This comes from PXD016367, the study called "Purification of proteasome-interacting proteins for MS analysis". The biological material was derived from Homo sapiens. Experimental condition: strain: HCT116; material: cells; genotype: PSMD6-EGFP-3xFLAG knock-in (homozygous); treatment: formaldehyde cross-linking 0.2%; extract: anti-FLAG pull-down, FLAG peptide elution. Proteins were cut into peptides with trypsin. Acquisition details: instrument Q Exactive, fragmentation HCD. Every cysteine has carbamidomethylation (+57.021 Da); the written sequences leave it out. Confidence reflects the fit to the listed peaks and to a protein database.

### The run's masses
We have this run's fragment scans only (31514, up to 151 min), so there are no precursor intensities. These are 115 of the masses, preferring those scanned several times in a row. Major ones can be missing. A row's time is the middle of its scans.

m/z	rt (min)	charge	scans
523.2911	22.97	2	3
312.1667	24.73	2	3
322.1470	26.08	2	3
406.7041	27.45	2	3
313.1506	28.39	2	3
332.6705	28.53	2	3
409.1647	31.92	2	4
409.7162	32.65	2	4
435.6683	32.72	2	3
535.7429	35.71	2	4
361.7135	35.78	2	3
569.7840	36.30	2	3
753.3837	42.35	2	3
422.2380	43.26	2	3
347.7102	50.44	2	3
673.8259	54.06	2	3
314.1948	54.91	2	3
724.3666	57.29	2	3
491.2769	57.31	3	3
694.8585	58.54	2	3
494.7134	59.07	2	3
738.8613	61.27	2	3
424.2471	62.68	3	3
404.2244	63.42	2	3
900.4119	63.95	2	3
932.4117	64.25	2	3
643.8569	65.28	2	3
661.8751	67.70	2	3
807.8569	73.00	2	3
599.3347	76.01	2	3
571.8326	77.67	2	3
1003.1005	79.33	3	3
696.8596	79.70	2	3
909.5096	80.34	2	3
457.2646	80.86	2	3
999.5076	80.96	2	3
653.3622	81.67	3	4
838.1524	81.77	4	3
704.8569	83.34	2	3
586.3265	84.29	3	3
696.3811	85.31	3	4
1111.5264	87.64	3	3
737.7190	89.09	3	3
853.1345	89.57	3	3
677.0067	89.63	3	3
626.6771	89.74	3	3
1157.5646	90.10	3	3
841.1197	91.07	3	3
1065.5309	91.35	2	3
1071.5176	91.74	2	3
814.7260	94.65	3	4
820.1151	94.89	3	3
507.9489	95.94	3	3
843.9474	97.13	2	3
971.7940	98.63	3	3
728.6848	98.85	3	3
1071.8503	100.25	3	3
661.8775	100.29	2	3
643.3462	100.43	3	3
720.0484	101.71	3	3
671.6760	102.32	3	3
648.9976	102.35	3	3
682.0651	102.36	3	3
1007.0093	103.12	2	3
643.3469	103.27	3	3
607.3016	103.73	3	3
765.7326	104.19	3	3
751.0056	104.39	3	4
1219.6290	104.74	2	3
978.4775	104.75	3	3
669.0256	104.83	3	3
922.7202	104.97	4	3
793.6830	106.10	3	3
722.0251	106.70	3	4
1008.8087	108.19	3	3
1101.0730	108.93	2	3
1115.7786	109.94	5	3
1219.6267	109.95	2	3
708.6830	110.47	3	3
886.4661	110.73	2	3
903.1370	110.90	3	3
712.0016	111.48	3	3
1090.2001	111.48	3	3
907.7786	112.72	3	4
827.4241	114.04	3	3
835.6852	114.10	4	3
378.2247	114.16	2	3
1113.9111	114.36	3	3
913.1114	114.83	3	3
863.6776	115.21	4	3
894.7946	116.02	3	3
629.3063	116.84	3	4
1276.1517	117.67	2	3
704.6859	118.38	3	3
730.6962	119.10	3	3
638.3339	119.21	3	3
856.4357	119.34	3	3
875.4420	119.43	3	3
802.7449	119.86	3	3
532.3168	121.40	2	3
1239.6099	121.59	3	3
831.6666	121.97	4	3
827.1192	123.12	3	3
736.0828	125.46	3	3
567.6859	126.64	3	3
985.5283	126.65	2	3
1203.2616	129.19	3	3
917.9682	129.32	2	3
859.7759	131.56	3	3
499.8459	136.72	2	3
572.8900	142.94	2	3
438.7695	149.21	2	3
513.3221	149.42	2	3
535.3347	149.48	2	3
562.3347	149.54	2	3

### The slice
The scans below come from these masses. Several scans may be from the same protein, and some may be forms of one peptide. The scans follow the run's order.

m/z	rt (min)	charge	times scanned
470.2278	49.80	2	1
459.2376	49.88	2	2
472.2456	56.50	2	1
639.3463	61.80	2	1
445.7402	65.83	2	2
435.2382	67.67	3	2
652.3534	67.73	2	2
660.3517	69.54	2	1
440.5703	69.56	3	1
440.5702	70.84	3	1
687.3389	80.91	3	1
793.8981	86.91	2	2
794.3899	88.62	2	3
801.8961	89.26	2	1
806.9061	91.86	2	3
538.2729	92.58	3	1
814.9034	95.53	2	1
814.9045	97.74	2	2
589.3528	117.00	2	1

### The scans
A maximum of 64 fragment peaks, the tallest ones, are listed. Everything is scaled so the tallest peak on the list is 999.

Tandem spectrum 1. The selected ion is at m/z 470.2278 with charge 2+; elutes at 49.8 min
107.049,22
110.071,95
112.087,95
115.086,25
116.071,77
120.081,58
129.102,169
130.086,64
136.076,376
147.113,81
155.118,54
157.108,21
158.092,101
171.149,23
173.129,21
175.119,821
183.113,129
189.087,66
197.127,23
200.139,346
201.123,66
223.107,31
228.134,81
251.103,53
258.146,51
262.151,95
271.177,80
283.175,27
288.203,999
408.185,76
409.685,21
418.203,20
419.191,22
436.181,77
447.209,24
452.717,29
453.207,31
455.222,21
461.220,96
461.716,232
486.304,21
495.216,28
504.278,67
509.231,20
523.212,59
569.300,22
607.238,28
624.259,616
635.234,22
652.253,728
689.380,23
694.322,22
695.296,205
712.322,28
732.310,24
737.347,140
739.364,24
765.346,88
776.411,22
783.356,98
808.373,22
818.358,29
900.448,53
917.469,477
Best hit: NLGESEIR plus a sodium ion in place of a proton (+21.982 Da), site not determined
Conf.: highly likely
From: 26S proteasome non-ATPase regulatory subunit 6 (PSMD6, Q15008)
Fragment annotation: 112.087 -> immonium R-NH3; 157.108 -> y1-H2O; 158.092 -> y1-NH3; 175.119 -> y1; 200.139 -> a2; 228.134 -> b2; 271.177 -> y2-NH3; 288.203 -> y2; 408.185 -> a4; 436.181 -> b4; 461.220 -> p-H2O++; 461.716 -> p-NH3++; 495.216 -> a5; 504.278 -> y4; 523.212 -> b5; 624.259 -> a6; 635.234 -> b6-NH3; 652.253 -> b6; 695.296 -> y6-NH3; 712.322 -> y6; 737.347 -> a7; 765.346 -> b7; 808.373 -> y7-NH3

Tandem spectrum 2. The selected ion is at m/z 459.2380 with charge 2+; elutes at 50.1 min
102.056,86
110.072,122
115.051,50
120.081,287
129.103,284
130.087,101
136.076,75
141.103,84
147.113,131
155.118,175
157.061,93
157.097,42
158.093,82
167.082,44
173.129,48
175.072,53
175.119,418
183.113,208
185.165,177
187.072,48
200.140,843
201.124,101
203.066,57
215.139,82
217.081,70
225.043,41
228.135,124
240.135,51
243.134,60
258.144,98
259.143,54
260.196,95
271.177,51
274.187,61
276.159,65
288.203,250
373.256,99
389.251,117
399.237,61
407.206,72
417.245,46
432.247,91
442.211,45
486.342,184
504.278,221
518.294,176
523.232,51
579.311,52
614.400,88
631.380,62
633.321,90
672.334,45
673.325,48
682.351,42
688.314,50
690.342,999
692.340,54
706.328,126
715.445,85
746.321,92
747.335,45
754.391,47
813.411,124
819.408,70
Against scan 1, this peptide measures about 21.98 Da lighter. Shared peaks include that scan's b2, y1, y2 and y4. Shifted by that mass: scan 1's y6 to 690.342.
Best hit: NLGESEIR
Conf.: almost certain
From: 26S proteasome non-ATPase regulatory subunit 6 (PSMD6, Q15008)
Fragment annotation: 102.056 -> immonium E; 158.093 -> y1-NH3; 175.119 -> y1; 187.072 -> GE internal; 200.140 -> a2; 215.139 -> EI-CO internal; 217.081 -> ES internal; 228.135 -> b2; 243.134 -> EI internal; 271.177 -> y2-NH3; 288.203 -> y2; 399.237 -> y3-H2O; 417.245 -> y3; 504.278 -> y4; 633.321 -> y5; 672.334 -> y6-H2O; 690.342 -> y6

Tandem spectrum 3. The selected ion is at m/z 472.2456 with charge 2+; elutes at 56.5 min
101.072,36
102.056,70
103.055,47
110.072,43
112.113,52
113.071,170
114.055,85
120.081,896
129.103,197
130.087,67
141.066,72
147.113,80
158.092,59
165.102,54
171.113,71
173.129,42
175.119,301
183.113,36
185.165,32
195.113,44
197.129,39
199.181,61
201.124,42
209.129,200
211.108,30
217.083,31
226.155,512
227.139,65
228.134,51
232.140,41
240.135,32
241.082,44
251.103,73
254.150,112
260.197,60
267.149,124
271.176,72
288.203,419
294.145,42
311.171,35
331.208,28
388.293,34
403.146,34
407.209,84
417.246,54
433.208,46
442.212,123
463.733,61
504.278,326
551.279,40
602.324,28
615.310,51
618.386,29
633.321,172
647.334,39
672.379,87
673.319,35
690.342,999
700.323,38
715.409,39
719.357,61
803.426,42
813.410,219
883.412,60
Against scan 2, the neutral mass is about 26.02 Da heavier. The peaks in common include scan 2's y1, y2, y3, y4, y5 and y6. Shifted by that mass: scan 2's b2 to 254.150.
Best hit: (+26.02)-NLGESEIR
Conf.: highly likely
From: 26S proteasome non-ATPase regulatory subunit 6 (PSMD6, Q15008)
Fragment annotation: 102.056 -> immonium E; 113.071 -> a1; 141.066 -> b1; 158.092 -> y1-NH3; 171.113 -> LG internal; 175.119 -> y1; 217.083 -> ES internal; 226.155 -> a2; 254.150 -> b2; 271.176 -> y2-NH3; 288.203 -> y2; 294.145 -> b3-NH3; 311.171 -> b3; 403.146 -> GESE internal; 417.246 -> y3; 463.733 -> p-NH3++; 504.278 -> y4; 615.310 -> y5-H2O; 633.321 -> y5; 673.319 -> y6-NH3; 690.342 -> y6; 803.426 -> y7

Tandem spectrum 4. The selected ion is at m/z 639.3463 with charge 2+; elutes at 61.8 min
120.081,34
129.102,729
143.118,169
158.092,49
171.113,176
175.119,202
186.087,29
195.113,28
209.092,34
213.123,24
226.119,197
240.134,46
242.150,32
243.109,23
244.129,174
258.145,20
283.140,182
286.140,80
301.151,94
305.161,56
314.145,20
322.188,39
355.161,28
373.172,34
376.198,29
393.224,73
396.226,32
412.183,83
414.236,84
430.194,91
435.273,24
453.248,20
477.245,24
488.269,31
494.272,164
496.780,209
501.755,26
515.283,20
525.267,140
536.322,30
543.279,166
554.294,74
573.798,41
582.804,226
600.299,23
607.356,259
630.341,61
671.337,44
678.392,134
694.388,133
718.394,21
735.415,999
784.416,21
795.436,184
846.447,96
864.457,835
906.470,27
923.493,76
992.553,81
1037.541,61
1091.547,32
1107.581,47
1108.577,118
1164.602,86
Best hit: IGDKEGALTAFR
Conf.: almost certain
From: 26S proteasome non-ATPase regulatory subunit 6 (PSMD6, Q15008)
Fragment annotation: 120.081 -> immonium F; 143.118 -> a2; 158.092 -> y1-NH3; 171.113 -> b2; 175.119 -> y1; 242.150 -> GAL internal; 244.129 -> DK internal; 258.145 -> a3; 286.140 -> b3; 301.151 -> GDK internal; 305.161 -> y2-NH3; 322.188 -> y2; 355.161 -> DKE-H2O internal; 373.172 -> DKE internal; 376.198 -> y3-NH3; 393.224 -> y3; 396.226 -> b4-H2O; 414.236 -> b4; 430.194 -> GDKE internal; 477.245 -> y4-NH3; 488.269 -> y9-NH3++; 494.272 -> y4; 496.780 -> y9++; 515.283 -> a5; 525.267 -> b5-H2O; 543.279 -> b5; 554.294 -> y10++; 573.798 -> y11-H2O++; 582.804 -> y11++; 600.299 -> b6; 607.356 -> y5; 630.341 -> p-H2O++; 671.337 -> b7; 678.392 -> y6; 718.394 -> y7-NH3; 735.415 -> y7; 784.416 -> b8; 846.447 -> y8-H2O; 864.457 -> y8; 992.553 -> y9; 1107.581 -> y10; 1164.602 -> y11

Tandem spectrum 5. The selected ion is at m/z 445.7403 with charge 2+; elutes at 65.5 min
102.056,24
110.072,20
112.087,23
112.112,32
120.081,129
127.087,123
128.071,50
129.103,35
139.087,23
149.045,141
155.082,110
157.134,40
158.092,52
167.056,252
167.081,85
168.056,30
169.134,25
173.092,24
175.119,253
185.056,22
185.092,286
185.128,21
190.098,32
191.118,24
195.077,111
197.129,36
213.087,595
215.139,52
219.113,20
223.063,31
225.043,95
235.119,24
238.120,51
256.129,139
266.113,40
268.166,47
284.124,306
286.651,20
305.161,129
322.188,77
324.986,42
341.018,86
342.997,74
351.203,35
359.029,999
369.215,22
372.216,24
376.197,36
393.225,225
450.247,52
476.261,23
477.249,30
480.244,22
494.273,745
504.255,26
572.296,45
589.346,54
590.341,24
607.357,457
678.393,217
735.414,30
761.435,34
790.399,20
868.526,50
Compared with scan 4, this peptide measures about 387.21 Da lighter. The peaks in common include scan 4's y1, y2, y3, y4, y5, y6 and y7. Moved by the same mass: that scan's b6 to 213.087 (b2 here), b7 to 284.124 (b3 here).
Best hit: (+26.02)-EGALTAFR
Conf.: highly likely
From: 26S proteasome non-ATPase regulatory subunit 6 (PSMD6, Q15008)
Fragment annotation: 102.056 -> immonium E; 112.087 -> immonium R-NH3; 120.081 -> immonium F; 128.071 -> a1; 155.082 -> TA-H2O internal; 157.134 -> AL-CO internal; 158.092 -> y1-NH3; 173.092 -> TA internal; 175.119 -> y1; 185.092 -> a2; 185.128 -> AL internal; 191.118 -> AF-CO internal; 195.077 -> b2-H2O; 197.129 -> LT-H2O internal; 213.087 -> b2; 215.139 -> LT internal; 219.113 -> AF internal; 256.129 -> a3; 266.113 -> b3-H2O; 284.124 -> b3; 305.161 -> y2-NH3; 322.188 -> y2; 376.197 -> y3-NH3; 393.225 -> y3; 476.261 -> y4-H2O; 477.249 -> y4-NH3; 480.244 -> b5-H2O; 494.273 -> y4; 589.346 -> y5-H2O; 607.357 -> y5; 678.393 -> y6; 735.414 -> y7

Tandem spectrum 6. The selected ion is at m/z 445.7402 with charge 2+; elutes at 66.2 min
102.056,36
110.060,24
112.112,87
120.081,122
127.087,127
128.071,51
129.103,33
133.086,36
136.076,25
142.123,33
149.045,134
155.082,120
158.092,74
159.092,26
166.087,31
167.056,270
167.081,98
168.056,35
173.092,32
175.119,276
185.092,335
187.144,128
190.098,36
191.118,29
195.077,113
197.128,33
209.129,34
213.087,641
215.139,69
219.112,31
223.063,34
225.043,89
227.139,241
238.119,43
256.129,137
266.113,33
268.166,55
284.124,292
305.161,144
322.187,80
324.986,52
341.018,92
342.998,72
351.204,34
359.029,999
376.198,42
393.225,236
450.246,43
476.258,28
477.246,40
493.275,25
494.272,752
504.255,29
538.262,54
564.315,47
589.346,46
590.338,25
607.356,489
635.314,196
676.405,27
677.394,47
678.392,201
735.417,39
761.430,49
The same precursor as scan 5. Shared peaks include that scan's b3, y1, y2, y3, y4, y5, y6 and y7.
Best hit: (+26.02)-EGALTAFR
Conf.: highly likely
From: 26S proteasome non-ATPase regulatory subunit 6 (PSMD6, Q15008)
Fragment annotation: 102.056 -> immonium E; 120.081 -> immonium F; 128.071 -> a1; 155.082 -> TA-H2O internal; 158.092 -> y1-NH3; 173.092 -> TA internal; 175.119 -> y1; 185.092 -> a2; 187.144 -> LT-CO internal; 191.118 -> AF-CO internal; 195.077 -> b2-H2O; 197.128 -> LT-H2O internal; 213.087 -> b2; 215.139 -> LT internal; 219.112 -> AF internal; 256.129 -> a3; 266.113 -> b3-H2O; 284.124 -> b3; 305.161 -> y2-NH3; 322.187 -> y2; 376.198 -> y3-NH3; 393.225 -> y3; 476.258 -> y4-H2O; 477.246 -> y4-NH3; 494.272 -> y4; 589.346 -> y5-H2O; 607.356 -> y5; 678.392 -> y6; 735.417 -> y7

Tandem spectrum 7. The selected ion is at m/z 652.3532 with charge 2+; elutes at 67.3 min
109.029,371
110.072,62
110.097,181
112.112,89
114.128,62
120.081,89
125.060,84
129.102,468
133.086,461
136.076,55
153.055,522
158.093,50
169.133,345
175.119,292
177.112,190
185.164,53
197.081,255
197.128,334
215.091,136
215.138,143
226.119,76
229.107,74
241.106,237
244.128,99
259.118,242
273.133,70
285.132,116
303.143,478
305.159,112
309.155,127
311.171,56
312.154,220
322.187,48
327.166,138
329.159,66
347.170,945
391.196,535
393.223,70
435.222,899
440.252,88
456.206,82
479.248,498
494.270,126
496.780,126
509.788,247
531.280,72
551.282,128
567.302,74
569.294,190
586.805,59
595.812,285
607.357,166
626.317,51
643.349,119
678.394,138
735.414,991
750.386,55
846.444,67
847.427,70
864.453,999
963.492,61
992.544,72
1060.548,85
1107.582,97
Against scan 4, this peptide measures about 26.01 Da heavier. Recurring here: that scan's y4, y5, y6, y7, y8, y9, y9++ and y10. Shifted by that mass: that scan's b2 to 197.128, b3 to 312.154, b4 to 440.252, b5 to 569.294, b6 to 626.317.
Best hit: (+26.02)-IGDKEGALTAFR
Conf.: more likely than not
From: 26S proteasome non-ATPase regulatory subunit 6 (PSMD6, Q15008), if the peptide is right
Fragment annotation: 112.112 -> a1; 120.081 -> immonium F; 158.093 -> y1-NH3; 169.133 -> a2; 175.119 -> y1; 197.128 -> b2; 305.159 -> y2-NH3; 312.154 -> b3; 322.187 -> y2; 393.223 -> y3; 440.252 -> b4; 494.270 -> y4; 496.780 -> y9++; 551.282 -> b5-H2O; 569.294 -> b5; 607.357 -> y5; 626.317 -> b6; 643.349 -> p-H2O++; 678.394 -> y6; 735.414 -> y7; 846.444 -> y8-H2O; 847.427 -> y8-NH3; 864.453 -> y8; 992.544 -> y9; 1107.582 -> y10

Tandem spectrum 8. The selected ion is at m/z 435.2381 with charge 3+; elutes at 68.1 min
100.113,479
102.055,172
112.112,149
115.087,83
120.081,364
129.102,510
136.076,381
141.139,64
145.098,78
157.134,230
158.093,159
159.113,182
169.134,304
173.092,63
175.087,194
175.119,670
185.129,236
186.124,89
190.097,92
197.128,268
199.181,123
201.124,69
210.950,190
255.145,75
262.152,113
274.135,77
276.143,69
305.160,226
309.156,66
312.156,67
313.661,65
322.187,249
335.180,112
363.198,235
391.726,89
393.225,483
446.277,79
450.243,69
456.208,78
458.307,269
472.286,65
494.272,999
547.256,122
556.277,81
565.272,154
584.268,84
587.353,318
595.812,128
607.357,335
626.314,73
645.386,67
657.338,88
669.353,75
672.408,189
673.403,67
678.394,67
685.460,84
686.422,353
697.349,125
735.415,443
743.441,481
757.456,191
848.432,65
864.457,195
Compared with scan 4, the neutral mass is about 26.01 Da heavier. The peaks in common include that scan's y1, y2, y3, y4, y5, y6, y7 and y8. Moved by the same mass: that scan's b2 to 197.128, b3 to 312.156, b6 to 626.314, b7 to 697.349.
Best hit: (+26.02)-IGDKEGALTAFR
Conf.: more likely than not
From: 26S proteasome non-ATPase regulatory subunit 6 (PSMD6, Q15008), if the peptide is right
Fragment annotation: 102.055 -> immonium E; 112.112 -> a1; 120.081 -> immonium F; 145.098 -> TA-CO internal; 157.134 -> AL-CO internal; 158.093 -> y1-NH3; 169.134 -> a2; 173.092 -> TA internal; 175.119 -> y1; 185.129 -> AL internal; 197.128 -> b2; 276.143 -> b5-H2O++; 305.160 -> y2-NH3; 312.156 -> b3; 313.661 -> b6++; 322.187 -> y2; 393.225 -> y3; 494.272 -> y4; 607.357 -> y5; 626.314 -> b6; 669.353 -> a7; 678.394 -> y6; 697.349 -> b7; 735.415 -> y7; 864.457 -> y8

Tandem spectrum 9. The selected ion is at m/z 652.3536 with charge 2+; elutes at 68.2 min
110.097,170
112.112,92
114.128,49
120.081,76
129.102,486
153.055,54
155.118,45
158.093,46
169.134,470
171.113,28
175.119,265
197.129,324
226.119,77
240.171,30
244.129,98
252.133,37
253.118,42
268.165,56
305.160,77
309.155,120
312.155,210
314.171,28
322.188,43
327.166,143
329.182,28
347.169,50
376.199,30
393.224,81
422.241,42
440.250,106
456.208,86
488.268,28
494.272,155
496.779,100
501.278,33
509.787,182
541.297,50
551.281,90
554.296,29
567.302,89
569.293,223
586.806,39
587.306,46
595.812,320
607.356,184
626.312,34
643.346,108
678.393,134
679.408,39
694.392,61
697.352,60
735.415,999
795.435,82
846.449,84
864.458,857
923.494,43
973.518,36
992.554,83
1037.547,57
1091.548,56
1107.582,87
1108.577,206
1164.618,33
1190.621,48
Best hit: unidentified

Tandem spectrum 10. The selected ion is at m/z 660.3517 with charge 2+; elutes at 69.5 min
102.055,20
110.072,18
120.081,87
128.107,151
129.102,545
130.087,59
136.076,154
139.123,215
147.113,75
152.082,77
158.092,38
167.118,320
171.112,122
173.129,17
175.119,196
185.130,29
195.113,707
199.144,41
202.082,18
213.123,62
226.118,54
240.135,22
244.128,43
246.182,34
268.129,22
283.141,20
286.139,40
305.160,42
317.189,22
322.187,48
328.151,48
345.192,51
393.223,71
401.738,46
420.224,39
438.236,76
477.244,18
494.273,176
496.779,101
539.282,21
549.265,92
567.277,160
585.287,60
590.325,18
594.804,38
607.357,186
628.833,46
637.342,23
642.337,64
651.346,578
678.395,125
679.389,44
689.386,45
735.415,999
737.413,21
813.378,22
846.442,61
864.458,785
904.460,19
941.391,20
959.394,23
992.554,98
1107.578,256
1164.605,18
Against scan 4, the neutral mass is about 42.01 Da heavier. Recurring here: scan 4's y5, y6, y7, y8, y9, y9++, y10 and y11. Moved by the same mass: scan 4's b2 to 213.123, b3 to 328.151, b5 to 585.287.
Best hit: (+42.01)-IGDKEGALTAFR
Conf.: highly likely
From: 26S proteasome non-ATPase regulatory subunit 6 (PSMD6, Q15008)
Fragment annotation: 102.055 -> immonium E; 120.081 -> immonium F; 128.107 -> a1; 158.092 -> y1-NH3; 175.119 -> y1; 185.130 -> a2; 195.113 -> b2-H2O; 213.123 -> b2; 244.128 -> DK internal; 305.160 -> y2-NH3; 322.187 -> y2; 328.151 -> b3; 393.223 -> y3; 438.236 -> b4-H2O; 477.244 -> y4-NH3; 494.273 -> y4; 496.779 -> y9++; 567.277 -> b5-H2O; 585.287 -> b5; 590.325 -> y5-NH3; 607.357 -> y5; 651.346 -> p-H2O++; 678.395 -> y6; 735.415 -> y7; 846.442 -> y8-H2O; 864.458 -> y8; 992.554 -> y9; 1107.578 -> y10; 1164.605 -> y11

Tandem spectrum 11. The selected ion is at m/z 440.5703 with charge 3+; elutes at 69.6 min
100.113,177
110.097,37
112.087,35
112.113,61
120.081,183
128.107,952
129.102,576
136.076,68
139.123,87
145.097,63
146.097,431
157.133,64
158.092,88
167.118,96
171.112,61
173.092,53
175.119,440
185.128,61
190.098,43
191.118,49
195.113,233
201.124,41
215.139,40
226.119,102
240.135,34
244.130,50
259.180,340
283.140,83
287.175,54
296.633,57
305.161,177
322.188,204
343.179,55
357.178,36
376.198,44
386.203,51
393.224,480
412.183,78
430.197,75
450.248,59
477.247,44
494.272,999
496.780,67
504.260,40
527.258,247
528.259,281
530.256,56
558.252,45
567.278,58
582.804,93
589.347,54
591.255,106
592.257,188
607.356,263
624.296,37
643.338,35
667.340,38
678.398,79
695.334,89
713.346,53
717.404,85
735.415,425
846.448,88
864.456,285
Same neutral mass as scan 10, at another charge and at about the same time. Shared peaks include scan 10's y2, y3, y4, y5, y6, y7, y8 and y9++.
Best hit: (+42.01)-IGDKEGALTAFR
Conf.: highly likely
From: 26S proteasome non-ATPase regulatory subunit 6 (PSMD6, Q15008)
Fragment annotation: 112.087 -> immonium R-NH3; 120.081 -> immonium F; 128.107 -> a1; 145.097 -> TA-CO internal; 158.092 -> y1-NH3; 173.092 -> TA internal; 175.119 -> y1; 185.128 -> a2; 195.113 -> b2-H2O; 215.139 -> LT internal; 244.130 -> DK internal; 305.161 -> y2-NH3; 322.188 -> y2; 357.178 -> b7++; 376.198 -> y3-NH3; 386.203 -> KEGA internal; 393.224 -> y3; 430.197 -> GDKE internal; 477.247 -> y4-NH3; 494.272 -> y4; 496.780 -> y9++; 567.278 -> b5-H2O; 582.804 -> y11++; 589.347 -> y5-H2O; 607.356 -> y5; 624.296 -> b6-H2O; 678.398 -> y6; 695.334 -> b7-H2O; 713.346 -> b7; 717.404 -> y7-H2O; 735.415 -> y7; 846.448 -> y8-H2O; 864.456 -> y8

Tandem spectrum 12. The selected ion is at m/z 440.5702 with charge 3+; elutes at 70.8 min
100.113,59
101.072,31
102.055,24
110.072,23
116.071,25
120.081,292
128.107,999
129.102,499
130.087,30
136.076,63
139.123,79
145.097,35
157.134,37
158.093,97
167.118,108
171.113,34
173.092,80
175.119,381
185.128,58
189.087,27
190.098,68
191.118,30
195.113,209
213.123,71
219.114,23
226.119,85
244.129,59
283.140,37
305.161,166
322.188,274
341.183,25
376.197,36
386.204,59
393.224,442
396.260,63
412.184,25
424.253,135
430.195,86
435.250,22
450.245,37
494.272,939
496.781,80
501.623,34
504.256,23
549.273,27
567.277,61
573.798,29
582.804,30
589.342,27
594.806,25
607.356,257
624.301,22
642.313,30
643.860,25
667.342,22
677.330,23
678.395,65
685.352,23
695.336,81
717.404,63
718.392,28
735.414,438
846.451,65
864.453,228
The same neutral mass as scan 10, in a different charge state. Shared peaks include scan 10's y2, y3, y4, y5, y6, y7, y8 and y9++.
Best hit: (+42.01)-IGDKEGALTAFR
Conf.: highly likely
From: 26S proteasome non-ATPase regulatory subunit 6 (PSMD6, Q15008)
Fragment annotation: 102.055 -> immonium E; 120.081 -> immonium F; 128.107 -> a1; 145.097 -> TA-CO internal; 158.093 -> y1-NH3; 173.092 -> TA internal; 175.119 -> y1; 185.128 -> a2; 191.118 -> AF-CO internal; 195.113 -> b2-H2O; 213.123 -> b2; 219.114 -> AF internal; 244.129 -> DK internal; 305.161 -> y2-NH3; 322.188 -> y2; 376.197 -> y3-NH3; 386.204 -> KEGA internal; 393.224 -> y3; 430.195 -> GDKE internal; 494.272 -> y4; 496.781 -> y9++; 567.277 -> b5-H2O; 573.798 -> y11-H2O++; 582.804 -> y11++; 589.342 -> y5-H2O; 607.356 -> y5; 624.301 -> b6-H2O; 642.313 -> b6; 678.395 -> y6; 695.336 -> b7-H2O; 717.404 -> y7-H2O; 718.392 -> y7-NH3; 735.414 -> y7; 846.451 -> y8-H2O; 864.453 -> y8

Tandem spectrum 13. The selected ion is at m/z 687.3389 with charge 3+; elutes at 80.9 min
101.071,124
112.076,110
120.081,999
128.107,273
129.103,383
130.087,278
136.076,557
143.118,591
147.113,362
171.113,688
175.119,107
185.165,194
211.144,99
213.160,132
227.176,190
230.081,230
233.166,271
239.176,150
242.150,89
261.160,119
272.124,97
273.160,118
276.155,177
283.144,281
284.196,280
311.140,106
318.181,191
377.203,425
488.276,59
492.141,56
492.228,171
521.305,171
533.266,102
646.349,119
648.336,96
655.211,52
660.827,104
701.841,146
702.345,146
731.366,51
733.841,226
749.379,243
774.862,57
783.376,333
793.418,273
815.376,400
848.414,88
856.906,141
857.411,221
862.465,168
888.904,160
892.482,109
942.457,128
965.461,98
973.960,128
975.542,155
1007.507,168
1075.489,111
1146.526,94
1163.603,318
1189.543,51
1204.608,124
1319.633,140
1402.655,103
Best hit: IGLFYM(+15.99)DNDLITRN(+0.98)TEK
Conf.: almost certain
From: 26S proteasome non-ATPase regulatory subunit 6 (PSMD6, Q15008)
Fragment annotation: 120.081 -> immonium F; 129.103 -> y1-H2O; 130.087 -> y1-NH3; 136.076 -> immonium Y; 143.118 -> a2; 147.113 -> y1; 171.113 -> b2; 227.176 -> LI internal; 233.166 -> LF-CO internal; 261.160 -> LF internal; 276.155 -> y2; 283.144 -> FY-CO internal; 284.196 -> b3; 311.140 -> FY internal; 318.181 -> GLF internal; 377.203 -> y3; 488.276 -> y8++; 492.141 -> M(+15.99)DND internal; 492.228 -> y4; 648.336 -> y5; 701.841 -> y12-CH4SO++; 702.345 -> y12-CH4SO++ iso1; 731.366 -> y6-H2O; 733.841 -> y12++; 749.379 -> y6; 783.376 -> y13-CH4SO++; 815.376 -> y13++; 856.906 -> y14-CH4SO++; 857.411 -> y14-CH4SO++ iso1; 862.465 -> y7; 888.904 -> y14++; 965.461 -> y16-NH3++; 973.960 -> y16++; 975.542 -> y8; 1204.608 -> y10; 1319.633 -> y11

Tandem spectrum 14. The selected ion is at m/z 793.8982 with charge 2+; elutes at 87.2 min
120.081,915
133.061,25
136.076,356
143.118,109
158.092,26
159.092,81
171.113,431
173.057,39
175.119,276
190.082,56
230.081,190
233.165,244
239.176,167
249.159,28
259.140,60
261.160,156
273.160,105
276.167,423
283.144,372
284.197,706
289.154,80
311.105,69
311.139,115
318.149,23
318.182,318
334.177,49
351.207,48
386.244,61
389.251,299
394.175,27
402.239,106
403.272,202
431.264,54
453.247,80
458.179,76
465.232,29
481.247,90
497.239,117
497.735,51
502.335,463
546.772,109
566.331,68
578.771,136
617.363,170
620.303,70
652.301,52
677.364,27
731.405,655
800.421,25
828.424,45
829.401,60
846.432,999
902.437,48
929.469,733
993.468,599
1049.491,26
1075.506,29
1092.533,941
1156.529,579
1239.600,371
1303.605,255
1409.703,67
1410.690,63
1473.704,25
Against scan 13, this peptide measures about 473.21 Da lighter. Recurring here: that scan's b2 and b3. Shifted by that mass: scan 13's y5 to 175.119 (y1 here), y6 to 276.167 (y2 here), y7 to 389.251 (y3 here), y8 to 502.335 (y4 here), y10 to 731.405 (y6 here).
Best hit: IGLFYM(+15.99)DNDLITR
Conf.: almost certain
From: 26S proteasome non-ATPase regulatory subunit 6 (PSMD6, Q15008)
Fragment annotation: 120.081 -> immonium F; 136.076 -> immonium Y; 143.118 -> a2; 158.092 -> y1-NH3; 171.113 -> b2; 175.119 -> y1; 233.165 -> LF-CO internal; 259.140 -> y2-NH3; 261.160 -> LF internal; 276.167 -> y2; 283.144 -> FY-CO internal; 284.197 -> b3; 311.105 -> YM(+15.99) internal; 311.139 -> FY internal; 318.182 -> GLF internal; 389.251 -> y3; 403.272 -> a4; 431.264 -> b4; 481.247 -> GLFY internal; 497.239 -> y8++; 502.335 -> y4; 546.772 -> y9-CH4SO++; 578.771 -> y9++; 617.363 -> y5; 620.303 -> y10-CH4SO++; 652.301 -> y10++; 677.364 -> b6-CH4SO; 731.405 -> y6; 828.424 -> y7-H2O; 829.401 -> y7-NH3; 846.432 -> y7; 929.469 -> y8-CH4SO; 993.468 -> y8; 1092.533 -> y9-CH4SO; 1156.529 -> y9; 1239.600 -> y10-CH4SO; 1303.605 -> y10; 1409.703 -> y12-CH4SO; 1473.704 -> y12

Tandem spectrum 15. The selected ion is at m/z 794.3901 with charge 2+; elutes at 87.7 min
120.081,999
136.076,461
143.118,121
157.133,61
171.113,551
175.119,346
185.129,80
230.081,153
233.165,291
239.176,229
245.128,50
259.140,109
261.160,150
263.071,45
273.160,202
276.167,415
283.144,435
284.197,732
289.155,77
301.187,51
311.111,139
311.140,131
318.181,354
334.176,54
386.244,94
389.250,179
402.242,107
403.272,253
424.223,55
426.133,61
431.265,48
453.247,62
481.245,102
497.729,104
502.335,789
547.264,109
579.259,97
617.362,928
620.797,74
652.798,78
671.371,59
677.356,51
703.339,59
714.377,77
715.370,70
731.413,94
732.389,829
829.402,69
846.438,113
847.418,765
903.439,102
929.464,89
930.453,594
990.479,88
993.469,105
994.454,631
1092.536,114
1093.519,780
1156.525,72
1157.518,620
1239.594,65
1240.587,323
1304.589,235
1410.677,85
Relative to scan 14, the neutral mass is about 0.98 Da heavier. Shared peaks include that scan's b2, b3, b4, y1, y2, y3, y4 and y5. Moved by the same mass, divided by the ion's charge: scan 14's y6 to 732.389, y7 to 847.418, y8 to 994.454, y8++ to 497.729, y9 to 1157.518.
Best hit: IGLFYM(+15.99)DN(+0.98)DLITR
Conf.: almost certain
From: 26S proteasome non-ATPase regulatory subunit 6 (PSMD6, Q15008)
Fragment annotation: 120.081 -> immonium F; 136.076 -> immonium Y; 143.118 -> a2; 171.113 -> b2; 175.119 -> y1; 233.165 -> LF-CO internal; 259.140 -> y2-NH3; 261.160 -> LF internal; 263.071 -> M(+15.99)D internal; 276.167 -> y2; 283.144 -> FY-CO internal; 284.197 -> b3; 311.140 -> FY internal; 318.181 -> GLF internal; 389.250 -> y3; 403.272 -> a4; 424.223 -> LFY internal; 426.133 -> YM(+15.99)D internal; 431.265 -> b4; 481.245 -> GLFY internal; 497.729 -> y8++; 502.335 -> y4; 547.264 -> y9-CH4SO++; 579.259 -> y9++; 617.362 -> y5; 620.797 -> y10-CH4SO++; 652.798 -> y10++; 714.377 -> y6-H2O; 715.370 -> y6-NH3; 732.389 -> y6; 829.402 -> y7-H2O; 847.418 -> y7; 930.453 -> y8-CH4SO; 994.454 -> y8; 1093.519 -> y9-CH4SO; 1157.518 -> y9; 1240.587 -> y10-CH4SO; 1304.589 -> y10

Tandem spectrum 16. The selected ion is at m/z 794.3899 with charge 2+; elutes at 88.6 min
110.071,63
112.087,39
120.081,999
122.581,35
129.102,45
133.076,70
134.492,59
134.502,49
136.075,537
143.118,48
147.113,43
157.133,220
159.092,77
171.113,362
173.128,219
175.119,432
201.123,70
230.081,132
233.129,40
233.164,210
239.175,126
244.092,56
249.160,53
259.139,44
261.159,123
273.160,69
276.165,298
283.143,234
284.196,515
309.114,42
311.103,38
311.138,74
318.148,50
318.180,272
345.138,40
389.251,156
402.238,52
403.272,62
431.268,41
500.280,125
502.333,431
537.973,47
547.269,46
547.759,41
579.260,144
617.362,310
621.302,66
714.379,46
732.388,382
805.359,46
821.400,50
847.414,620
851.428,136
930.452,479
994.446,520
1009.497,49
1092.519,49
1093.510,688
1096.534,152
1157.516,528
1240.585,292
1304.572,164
The same precursor as scan 15. Recurring here: that scan's y4, y5, y6, y7, y8, y9, y9++ and y10.
Best hit: IGLFYM(+15.99)DN(+0.98)DLITR
Conf.: almost certain
From: 26S proteasome non-ATPase regulatory subunit 6 (PSMD6, Q15008)
Fragment annotation: 112.087 -> immonium R-NH3; 120.081 -> immonium F; 136.075 -> immonium Y; 143.118 -> a2; 171.113 -> b2; 175.119 -> y1; 233.164 -> LF-CO internal; 259.139 -> y2-NH3; 261.159 -> LF internal; 276.165 -> y2; 283.143 -> FY-CO internal; 284.196 -> b3; 311.103 -> YM(+15.99) internal; 311.138 -> FY internal; 318.180 -> GLF internal; 389.251 -> y3; 403.272 -> a4; 431.268 -> b4; 502.333 -> y4; 579.260 -> y9++; 617.362 -> y5; 714.379 -> y6-H2O; 732.388 -> y6; 847.414 -> y7; 930.452 -> y8-CH4SO; 994.446 -> y8; 1093.510 -> y9-CH4SO; 1157.516 -> y9; 1240.585 -> y10-CH4SO; 1304.572 -> y10

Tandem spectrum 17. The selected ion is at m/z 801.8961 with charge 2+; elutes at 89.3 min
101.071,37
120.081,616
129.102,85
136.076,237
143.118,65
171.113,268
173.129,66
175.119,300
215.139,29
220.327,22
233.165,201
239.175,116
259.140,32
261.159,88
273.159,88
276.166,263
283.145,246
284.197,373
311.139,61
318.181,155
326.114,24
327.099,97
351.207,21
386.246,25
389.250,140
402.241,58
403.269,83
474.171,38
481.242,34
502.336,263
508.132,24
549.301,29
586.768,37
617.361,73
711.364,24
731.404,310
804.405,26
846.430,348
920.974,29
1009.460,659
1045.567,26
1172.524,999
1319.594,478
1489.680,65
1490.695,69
Against scan 14, this peptide measures about 16.00 Da heavier. Shared peaks include that scan's b3, y1, y2, y3, y4, y5, y6 and y7. Shifted by that mass, divided by the ion's charge: that scan's y8 to 1009.460, y9 to 1172.524, y9++ to 586.768, y10 to 1319.594.
Best hit: IGLFYM(+31.99)DNDLITR
Conf.: highly likely
From: 26S proteasome non-ATPase regulatory subunit 6 (PSMD6, Q15008)
Fragment annotation: 120.081 -> immonium F; 136.076 -> immonium Y; 143.118 -> a2; 171.113 -> b2; 175.119 -> y1; 215.139 -> IT internal; 233.165 -> LF-CO internal; 259.140 -> y2-NH3; 261.159 -> LF internal; 276.166 -> y2; 283.145 -> FY-CO internal; 284.197 -> b3; 311.139 -> FY internal; 318.181 -> GLF internal; 327.099 -> YM(+31.99) internal; 389.250 -> y3; 474.171 -> FYM(+31.99) internal; 481.242 -> GLFY internal; 502.336 -> y4; 508.132 -> M(+31.99)DND internal; 586.768 -> y9++; 617.361 -> y5; 731.404 -> y6; 846.430 -> y7; 1009.460 -> y8; 1172.524 -> y9; 1319.594 -> y10

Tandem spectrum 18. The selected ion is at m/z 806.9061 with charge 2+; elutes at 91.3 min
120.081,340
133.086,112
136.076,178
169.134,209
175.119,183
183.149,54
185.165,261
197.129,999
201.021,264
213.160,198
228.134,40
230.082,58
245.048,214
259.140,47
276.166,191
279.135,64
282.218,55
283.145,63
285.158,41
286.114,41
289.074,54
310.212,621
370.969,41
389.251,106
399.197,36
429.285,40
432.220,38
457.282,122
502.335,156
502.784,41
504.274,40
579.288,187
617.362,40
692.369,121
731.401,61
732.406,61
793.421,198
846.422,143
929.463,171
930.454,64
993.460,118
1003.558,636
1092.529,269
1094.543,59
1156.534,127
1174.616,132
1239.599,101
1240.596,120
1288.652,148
Against scan 14, this peptide measures about 26.02 Da heavier. Recurring here: that scan's y1, y2, y3, y4, y5, y6, y8 and y9. Shifted by that mass: that scan's b2 to 197.129, b3 to 310.212, b4 to 457.282.
Best hit: (+26.02)-IGLFYM(+15.99)DNDLITR
Conf.: highly likely
From: 26S proteasome non-ATPase regulatory subunit 6 (PSMD6, Q15008)
Fragment annotation: 120.081 -> immonium F; 136.076 -> immonium Y; 169.134 -> a2; 175.119 -> y1; 197.129 -> b2; 259.140 -> y2-NH3; 276.166 -> y2; 282.218 -> a3; 310.212 -> b3; 389.251 -> y3; 429.285 -> a4; 457.282 -> b4; 502.335 -> y4; 617.362 -> y5; 731.401 -> y6; 929.463 -> y8-CH4SO; 993.460 -> y8; 1092.529 -> y9-CH4SO; 1156.534 -> y9; 1239.599 -> y10-CH4SO; 1240.596 -> y10-CH4SO iso1

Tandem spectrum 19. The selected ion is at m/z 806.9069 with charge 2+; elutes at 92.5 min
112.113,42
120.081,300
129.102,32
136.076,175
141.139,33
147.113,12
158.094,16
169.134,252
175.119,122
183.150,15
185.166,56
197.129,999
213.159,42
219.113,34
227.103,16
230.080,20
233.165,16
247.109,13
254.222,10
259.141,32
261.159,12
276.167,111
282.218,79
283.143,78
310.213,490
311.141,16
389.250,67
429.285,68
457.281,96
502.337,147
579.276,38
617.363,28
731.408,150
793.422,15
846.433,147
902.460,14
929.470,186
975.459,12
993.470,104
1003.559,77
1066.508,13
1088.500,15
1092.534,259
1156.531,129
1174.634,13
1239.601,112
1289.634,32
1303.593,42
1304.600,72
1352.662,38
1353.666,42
The same precursor as scan 18. Shared peaks include scan 18's y1, y2, y3, y4, y5, y6, y8 and y9.
Best hit: (+26.02)-IGLFYM(+15.99)DNDLITR
Conf.: highly likely
From: 26S proteasome non-ATPase regulatory subunit 6 (PSMD6, Q15008)
Fragment annotation: 112.113 -> a1; 120.081 -> immonium F; 136.076 -> immonium Y; 158.094 -> y1-NH3; 169.134 -> a2; 175.119 -> y1; 197.129 -> b2; 230.080 -> DN internal; 233.165 -> LF-CO internal; 259.141 -> y2-NH3; 261.159 -> LF internal; 276.167 -> y2; 282.218 -> a3; 283.143 -> FY-CO internal; 310.213 -> b3; 311.141 -> FY internal; 389.250 -> y3; 429.285 -> a4; 457.281 -> b4; 502.337 -> y4; 617.363 -> y5; 731.408 -> y6; 846.433 -> y7; 929.470 -> y8-CH4SO; 975.459 -> y8-H2O; 993.470 -> y8; 1092.534 -> y9-CH4SO; 1156.531 -> y9; 1239.601 -> y10-CH4SO; 1303.593 -> y10

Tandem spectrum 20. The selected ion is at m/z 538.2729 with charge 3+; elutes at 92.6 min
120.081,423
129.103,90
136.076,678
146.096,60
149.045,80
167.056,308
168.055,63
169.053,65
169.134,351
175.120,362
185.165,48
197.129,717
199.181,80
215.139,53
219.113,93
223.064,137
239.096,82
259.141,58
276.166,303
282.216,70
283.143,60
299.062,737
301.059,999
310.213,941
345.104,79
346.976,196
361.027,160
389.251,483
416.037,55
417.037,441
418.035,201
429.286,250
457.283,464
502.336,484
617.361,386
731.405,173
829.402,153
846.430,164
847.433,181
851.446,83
Same neutral mass as scan 18, at another charge. Recurring here: that scan's b3, b4, y1, y2, y3, y4, y5 and y6.
Best hit: (+26.02)-IGLFYM(+15.99)DNDLITR
Conf.: highly likely
From: 26S proteasome non-ATPase regulatory subunit 6 (PSMD6, Q15008)
Fragment annotation: 120.081 -> immonium F; 136.076 -> immonium Y; 169.134 -> a2; 175.120 -> y1; 197.129 -> b2; 215.139 -> IT internal; 259.141 -> y2-NH3; 276.166 -> y2; 282.216 -> a3; 310.213 -> b3; 345.104 -> DND internal; 389.251 -> y3; 429.286 -> a4; 457.283 -> b4; 502.336 -> y4; 617.361 -> y5; 731.405 -> y6; 829.402 -> y7-NH3; 846.430 -> y7

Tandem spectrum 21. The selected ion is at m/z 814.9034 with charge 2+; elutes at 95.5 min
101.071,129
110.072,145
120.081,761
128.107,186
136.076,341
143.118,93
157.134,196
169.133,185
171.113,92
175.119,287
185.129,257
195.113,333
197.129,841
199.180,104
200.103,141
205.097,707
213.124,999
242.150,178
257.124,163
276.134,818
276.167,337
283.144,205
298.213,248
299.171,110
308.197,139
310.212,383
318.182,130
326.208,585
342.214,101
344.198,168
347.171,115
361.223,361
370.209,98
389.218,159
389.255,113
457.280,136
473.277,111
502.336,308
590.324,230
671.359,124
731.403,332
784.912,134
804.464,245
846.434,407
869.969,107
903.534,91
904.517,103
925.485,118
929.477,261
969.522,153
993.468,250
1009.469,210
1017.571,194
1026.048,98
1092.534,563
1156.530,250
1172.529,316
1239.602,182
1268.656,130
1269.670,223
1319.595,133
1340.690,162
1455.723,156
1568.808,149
Against scan 14, the neutral mass is about 42.01 Da heavier. Shared peaks include that scan's y1, y2, y3, y4, y6, y7, y8 and y9. Shifted by that mass: scan 14's b2 to 213.124, b3 to 326.208, b4 to 473.277.
Best hit: (+42.01)-IGLFYM(+15.99)DNDLITR
Conf.: more likely than not
From: 26S proteasome non-ATPase regulatory subunit 6 (PSMD6, Q15008), if the peptide is right
Fragment annotation: 120.081 -> immonium F; 128.107 -> a1; 136.076 -> immonium Y; 175.119 -> y1; 185.129 -> a2; 195.113 -> b2-H2O; 213.124 -> b2; 276.167 -> y2; 298.213 -> a3; 308.197 -> b3-H2O; 318.182 -> GLF internal; 326.208 -> b3; 389.255 -> y3; 473.277 -> b4; 502.336 -> y4; 731.403 -> y6; 846.434 -> y7; 993.468 -> y8; 1092.534 -> y9-CH4SO; 1156.530 -> y9; 1239.602 -> y10-CH4SO

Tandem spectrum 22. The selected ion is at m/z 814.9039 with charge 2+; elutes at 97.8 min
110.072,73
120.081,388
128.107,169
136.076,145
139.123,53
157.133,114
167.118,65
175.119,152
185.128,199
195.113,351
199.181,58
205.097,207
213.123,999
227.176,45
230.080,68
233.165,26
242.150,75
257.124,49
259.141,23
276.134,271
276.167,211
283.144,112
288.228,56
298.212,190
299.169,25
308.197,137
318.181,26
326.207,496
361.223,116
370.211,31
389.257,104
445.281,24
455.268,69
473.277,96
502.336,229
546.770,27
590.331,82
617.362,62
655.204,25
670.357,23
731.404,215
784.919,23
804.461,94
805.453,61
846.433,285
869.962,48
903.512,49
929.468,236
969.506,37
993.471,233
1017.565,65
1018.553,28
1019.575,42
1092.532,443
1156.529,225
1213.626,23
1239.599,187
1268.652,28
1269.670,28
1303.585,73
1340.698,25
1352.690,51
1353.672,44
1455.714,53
Against scan 14, the neutral mass is about 42.01 Da heavier. The peaks in common include that scan's y1, y2, y4, y5, y6, y7, y8 and y9. Moved by the same mass: scan 14's b2 to 213.123, b3 to 326.207, b4 to 473.277.
Best hit: (+42.01)-IGLFYM(+15.99)DNDLITR
Conf.: more likely than not
From: 26S proteasome non-ATPase regulatory subunit 6 (PSMD6, Q15008), if the peptide is right
Fragment annotation: 120.081 -> immonium F; 128.107 -> a1; 136.076 -> immonium Y; 175.119 -> y1; 185.128 -> a2; 195.113 -> b2-H2O; 199.181 -> LI-CO internal; 213.123 -> b2; 227.176 -> LI internal; 259.141 -> y2-NH3; 276.167 -> y2; 298.212 -> a3; 308.197 -> b3-H2O; 318.181 -> GLF internal; 326.207 -> b3; 445.281 -> a4; 455.268 -> b4-H2O; 473.277 -> b4; 502.336 -> y4; 617.362 -> y5; 731.404 -> y6; 846.433 -> y7; 929.468 -> y8-CH4SO; 993.471 -> y8; 1092.532 -> y9-CH4SO; 1156.529 -> y9; 1239.599 -> y10-CH4SO; 1352.690 -> y11-CH4SO

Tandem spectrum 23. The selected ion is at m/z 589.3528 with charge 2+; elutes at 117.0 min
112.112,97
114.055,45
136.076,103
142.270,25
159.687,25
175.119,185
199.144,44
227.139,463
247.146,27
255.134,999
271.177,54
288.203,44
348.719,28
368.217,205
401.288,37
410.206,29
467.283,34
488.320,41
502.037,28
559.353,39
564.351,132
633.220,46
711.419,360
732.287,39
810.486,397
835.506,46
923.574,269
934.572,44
Best hit: (+26.02)-LDIVFYLLR
Conf.: highly likely
From: 26S proteasome non-ATPase regulatory subunit 6 (PSMD6, Q15008)
Fragment annotation: 112.112 -> a1; 136.076 -> immonium Y; 175.119 -> y1; 227.139 -> a2; 247.146 -> VF internal; 255.134 -> b2; 271.177 -> y2-NH3; 288.203 -> y2; 368.217 -> b3; 401.288 -> y3; 410.206 -> VFY internal; 467.283 -> b4; 564.351 -> y4; 711.419 -> y5; 810.486 -> y6; 923.574 -> y7

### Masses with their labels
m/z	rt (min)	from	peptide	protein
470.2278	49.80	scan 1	NLGESEIR, carrying a sodium ion in place of a proton (+21.982 Da) at an undetermined site	PSMD6
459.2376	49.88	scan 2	NLGESEIR	PSMD6
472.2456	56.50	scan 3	(+26.02)-NLGESEIR	PSMD6
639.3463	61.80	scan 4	IGDKEGALTAFR	PSMD6
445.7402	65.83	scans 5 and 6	(+26.02)-EGALTAFR	PSMD6
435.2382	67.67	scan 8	(+26.02)-IGDKEGALTAFR (uncertain)	PSMD6, if the peptide is right
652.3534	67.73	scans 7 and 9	(+26.02)-IGDKEGALTAFR (uncertain)	PSMD6, if the peptide is right
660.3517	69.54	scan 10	(+42.01)-IGDKEGALTAFR	PSMD6
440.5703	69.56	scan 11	(+42.01)-IGDKEGALTAFR	PSMD6
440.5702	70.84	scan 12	(+42.01)-IGDKEGALTAFR	PSMD6
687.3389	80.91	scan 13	IGLFYM(+15.99)DNDLITRN(+0.98)TEK	PSMD6
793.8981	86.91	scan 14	IGLFYM(+15.99)DNDLITR	PSMD6
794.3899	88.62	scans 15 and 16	IGLFYM(+15.99)DN(+0.98)DLITR	PSMD6
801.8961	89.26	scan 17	IGLFYM(+31.99)DNDLITR	PSMD6
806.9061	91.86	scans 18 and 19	(+26.02)-IGLFYM(+15.99)DNDLITR	PSMD6
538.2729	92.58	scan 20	(+26.02)-IGLFYM(+15.99)DNDLITR	PSMD6
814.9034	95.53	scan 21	(+42.01)-IGLFYM(+15.99)DNDLITR (uncertain)	PSMD6, if the peptide is right
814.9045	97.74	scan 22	(+42.01)-IGLFYM(+15.99)DNDLITR (uncertain)	PSMD6, if the peptide is right
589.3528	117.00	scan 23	(+26.02)-LDIVFYLLR	PSMD6

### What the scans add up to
- Scans 1, 2, 3, 4, 5, 6, 10, 11, 12, 13, 14, 15, 16, 17, 18, 19, 20 and 23: 6 peptides of 26S proteasome non-ATPase regulatory subunit 6 (PSMD6, Q15008). These scans cover residues 94-101, 114-125 and 138-163 of its 389 residues. Scans 7, 8, 21 and 22 may belong here too.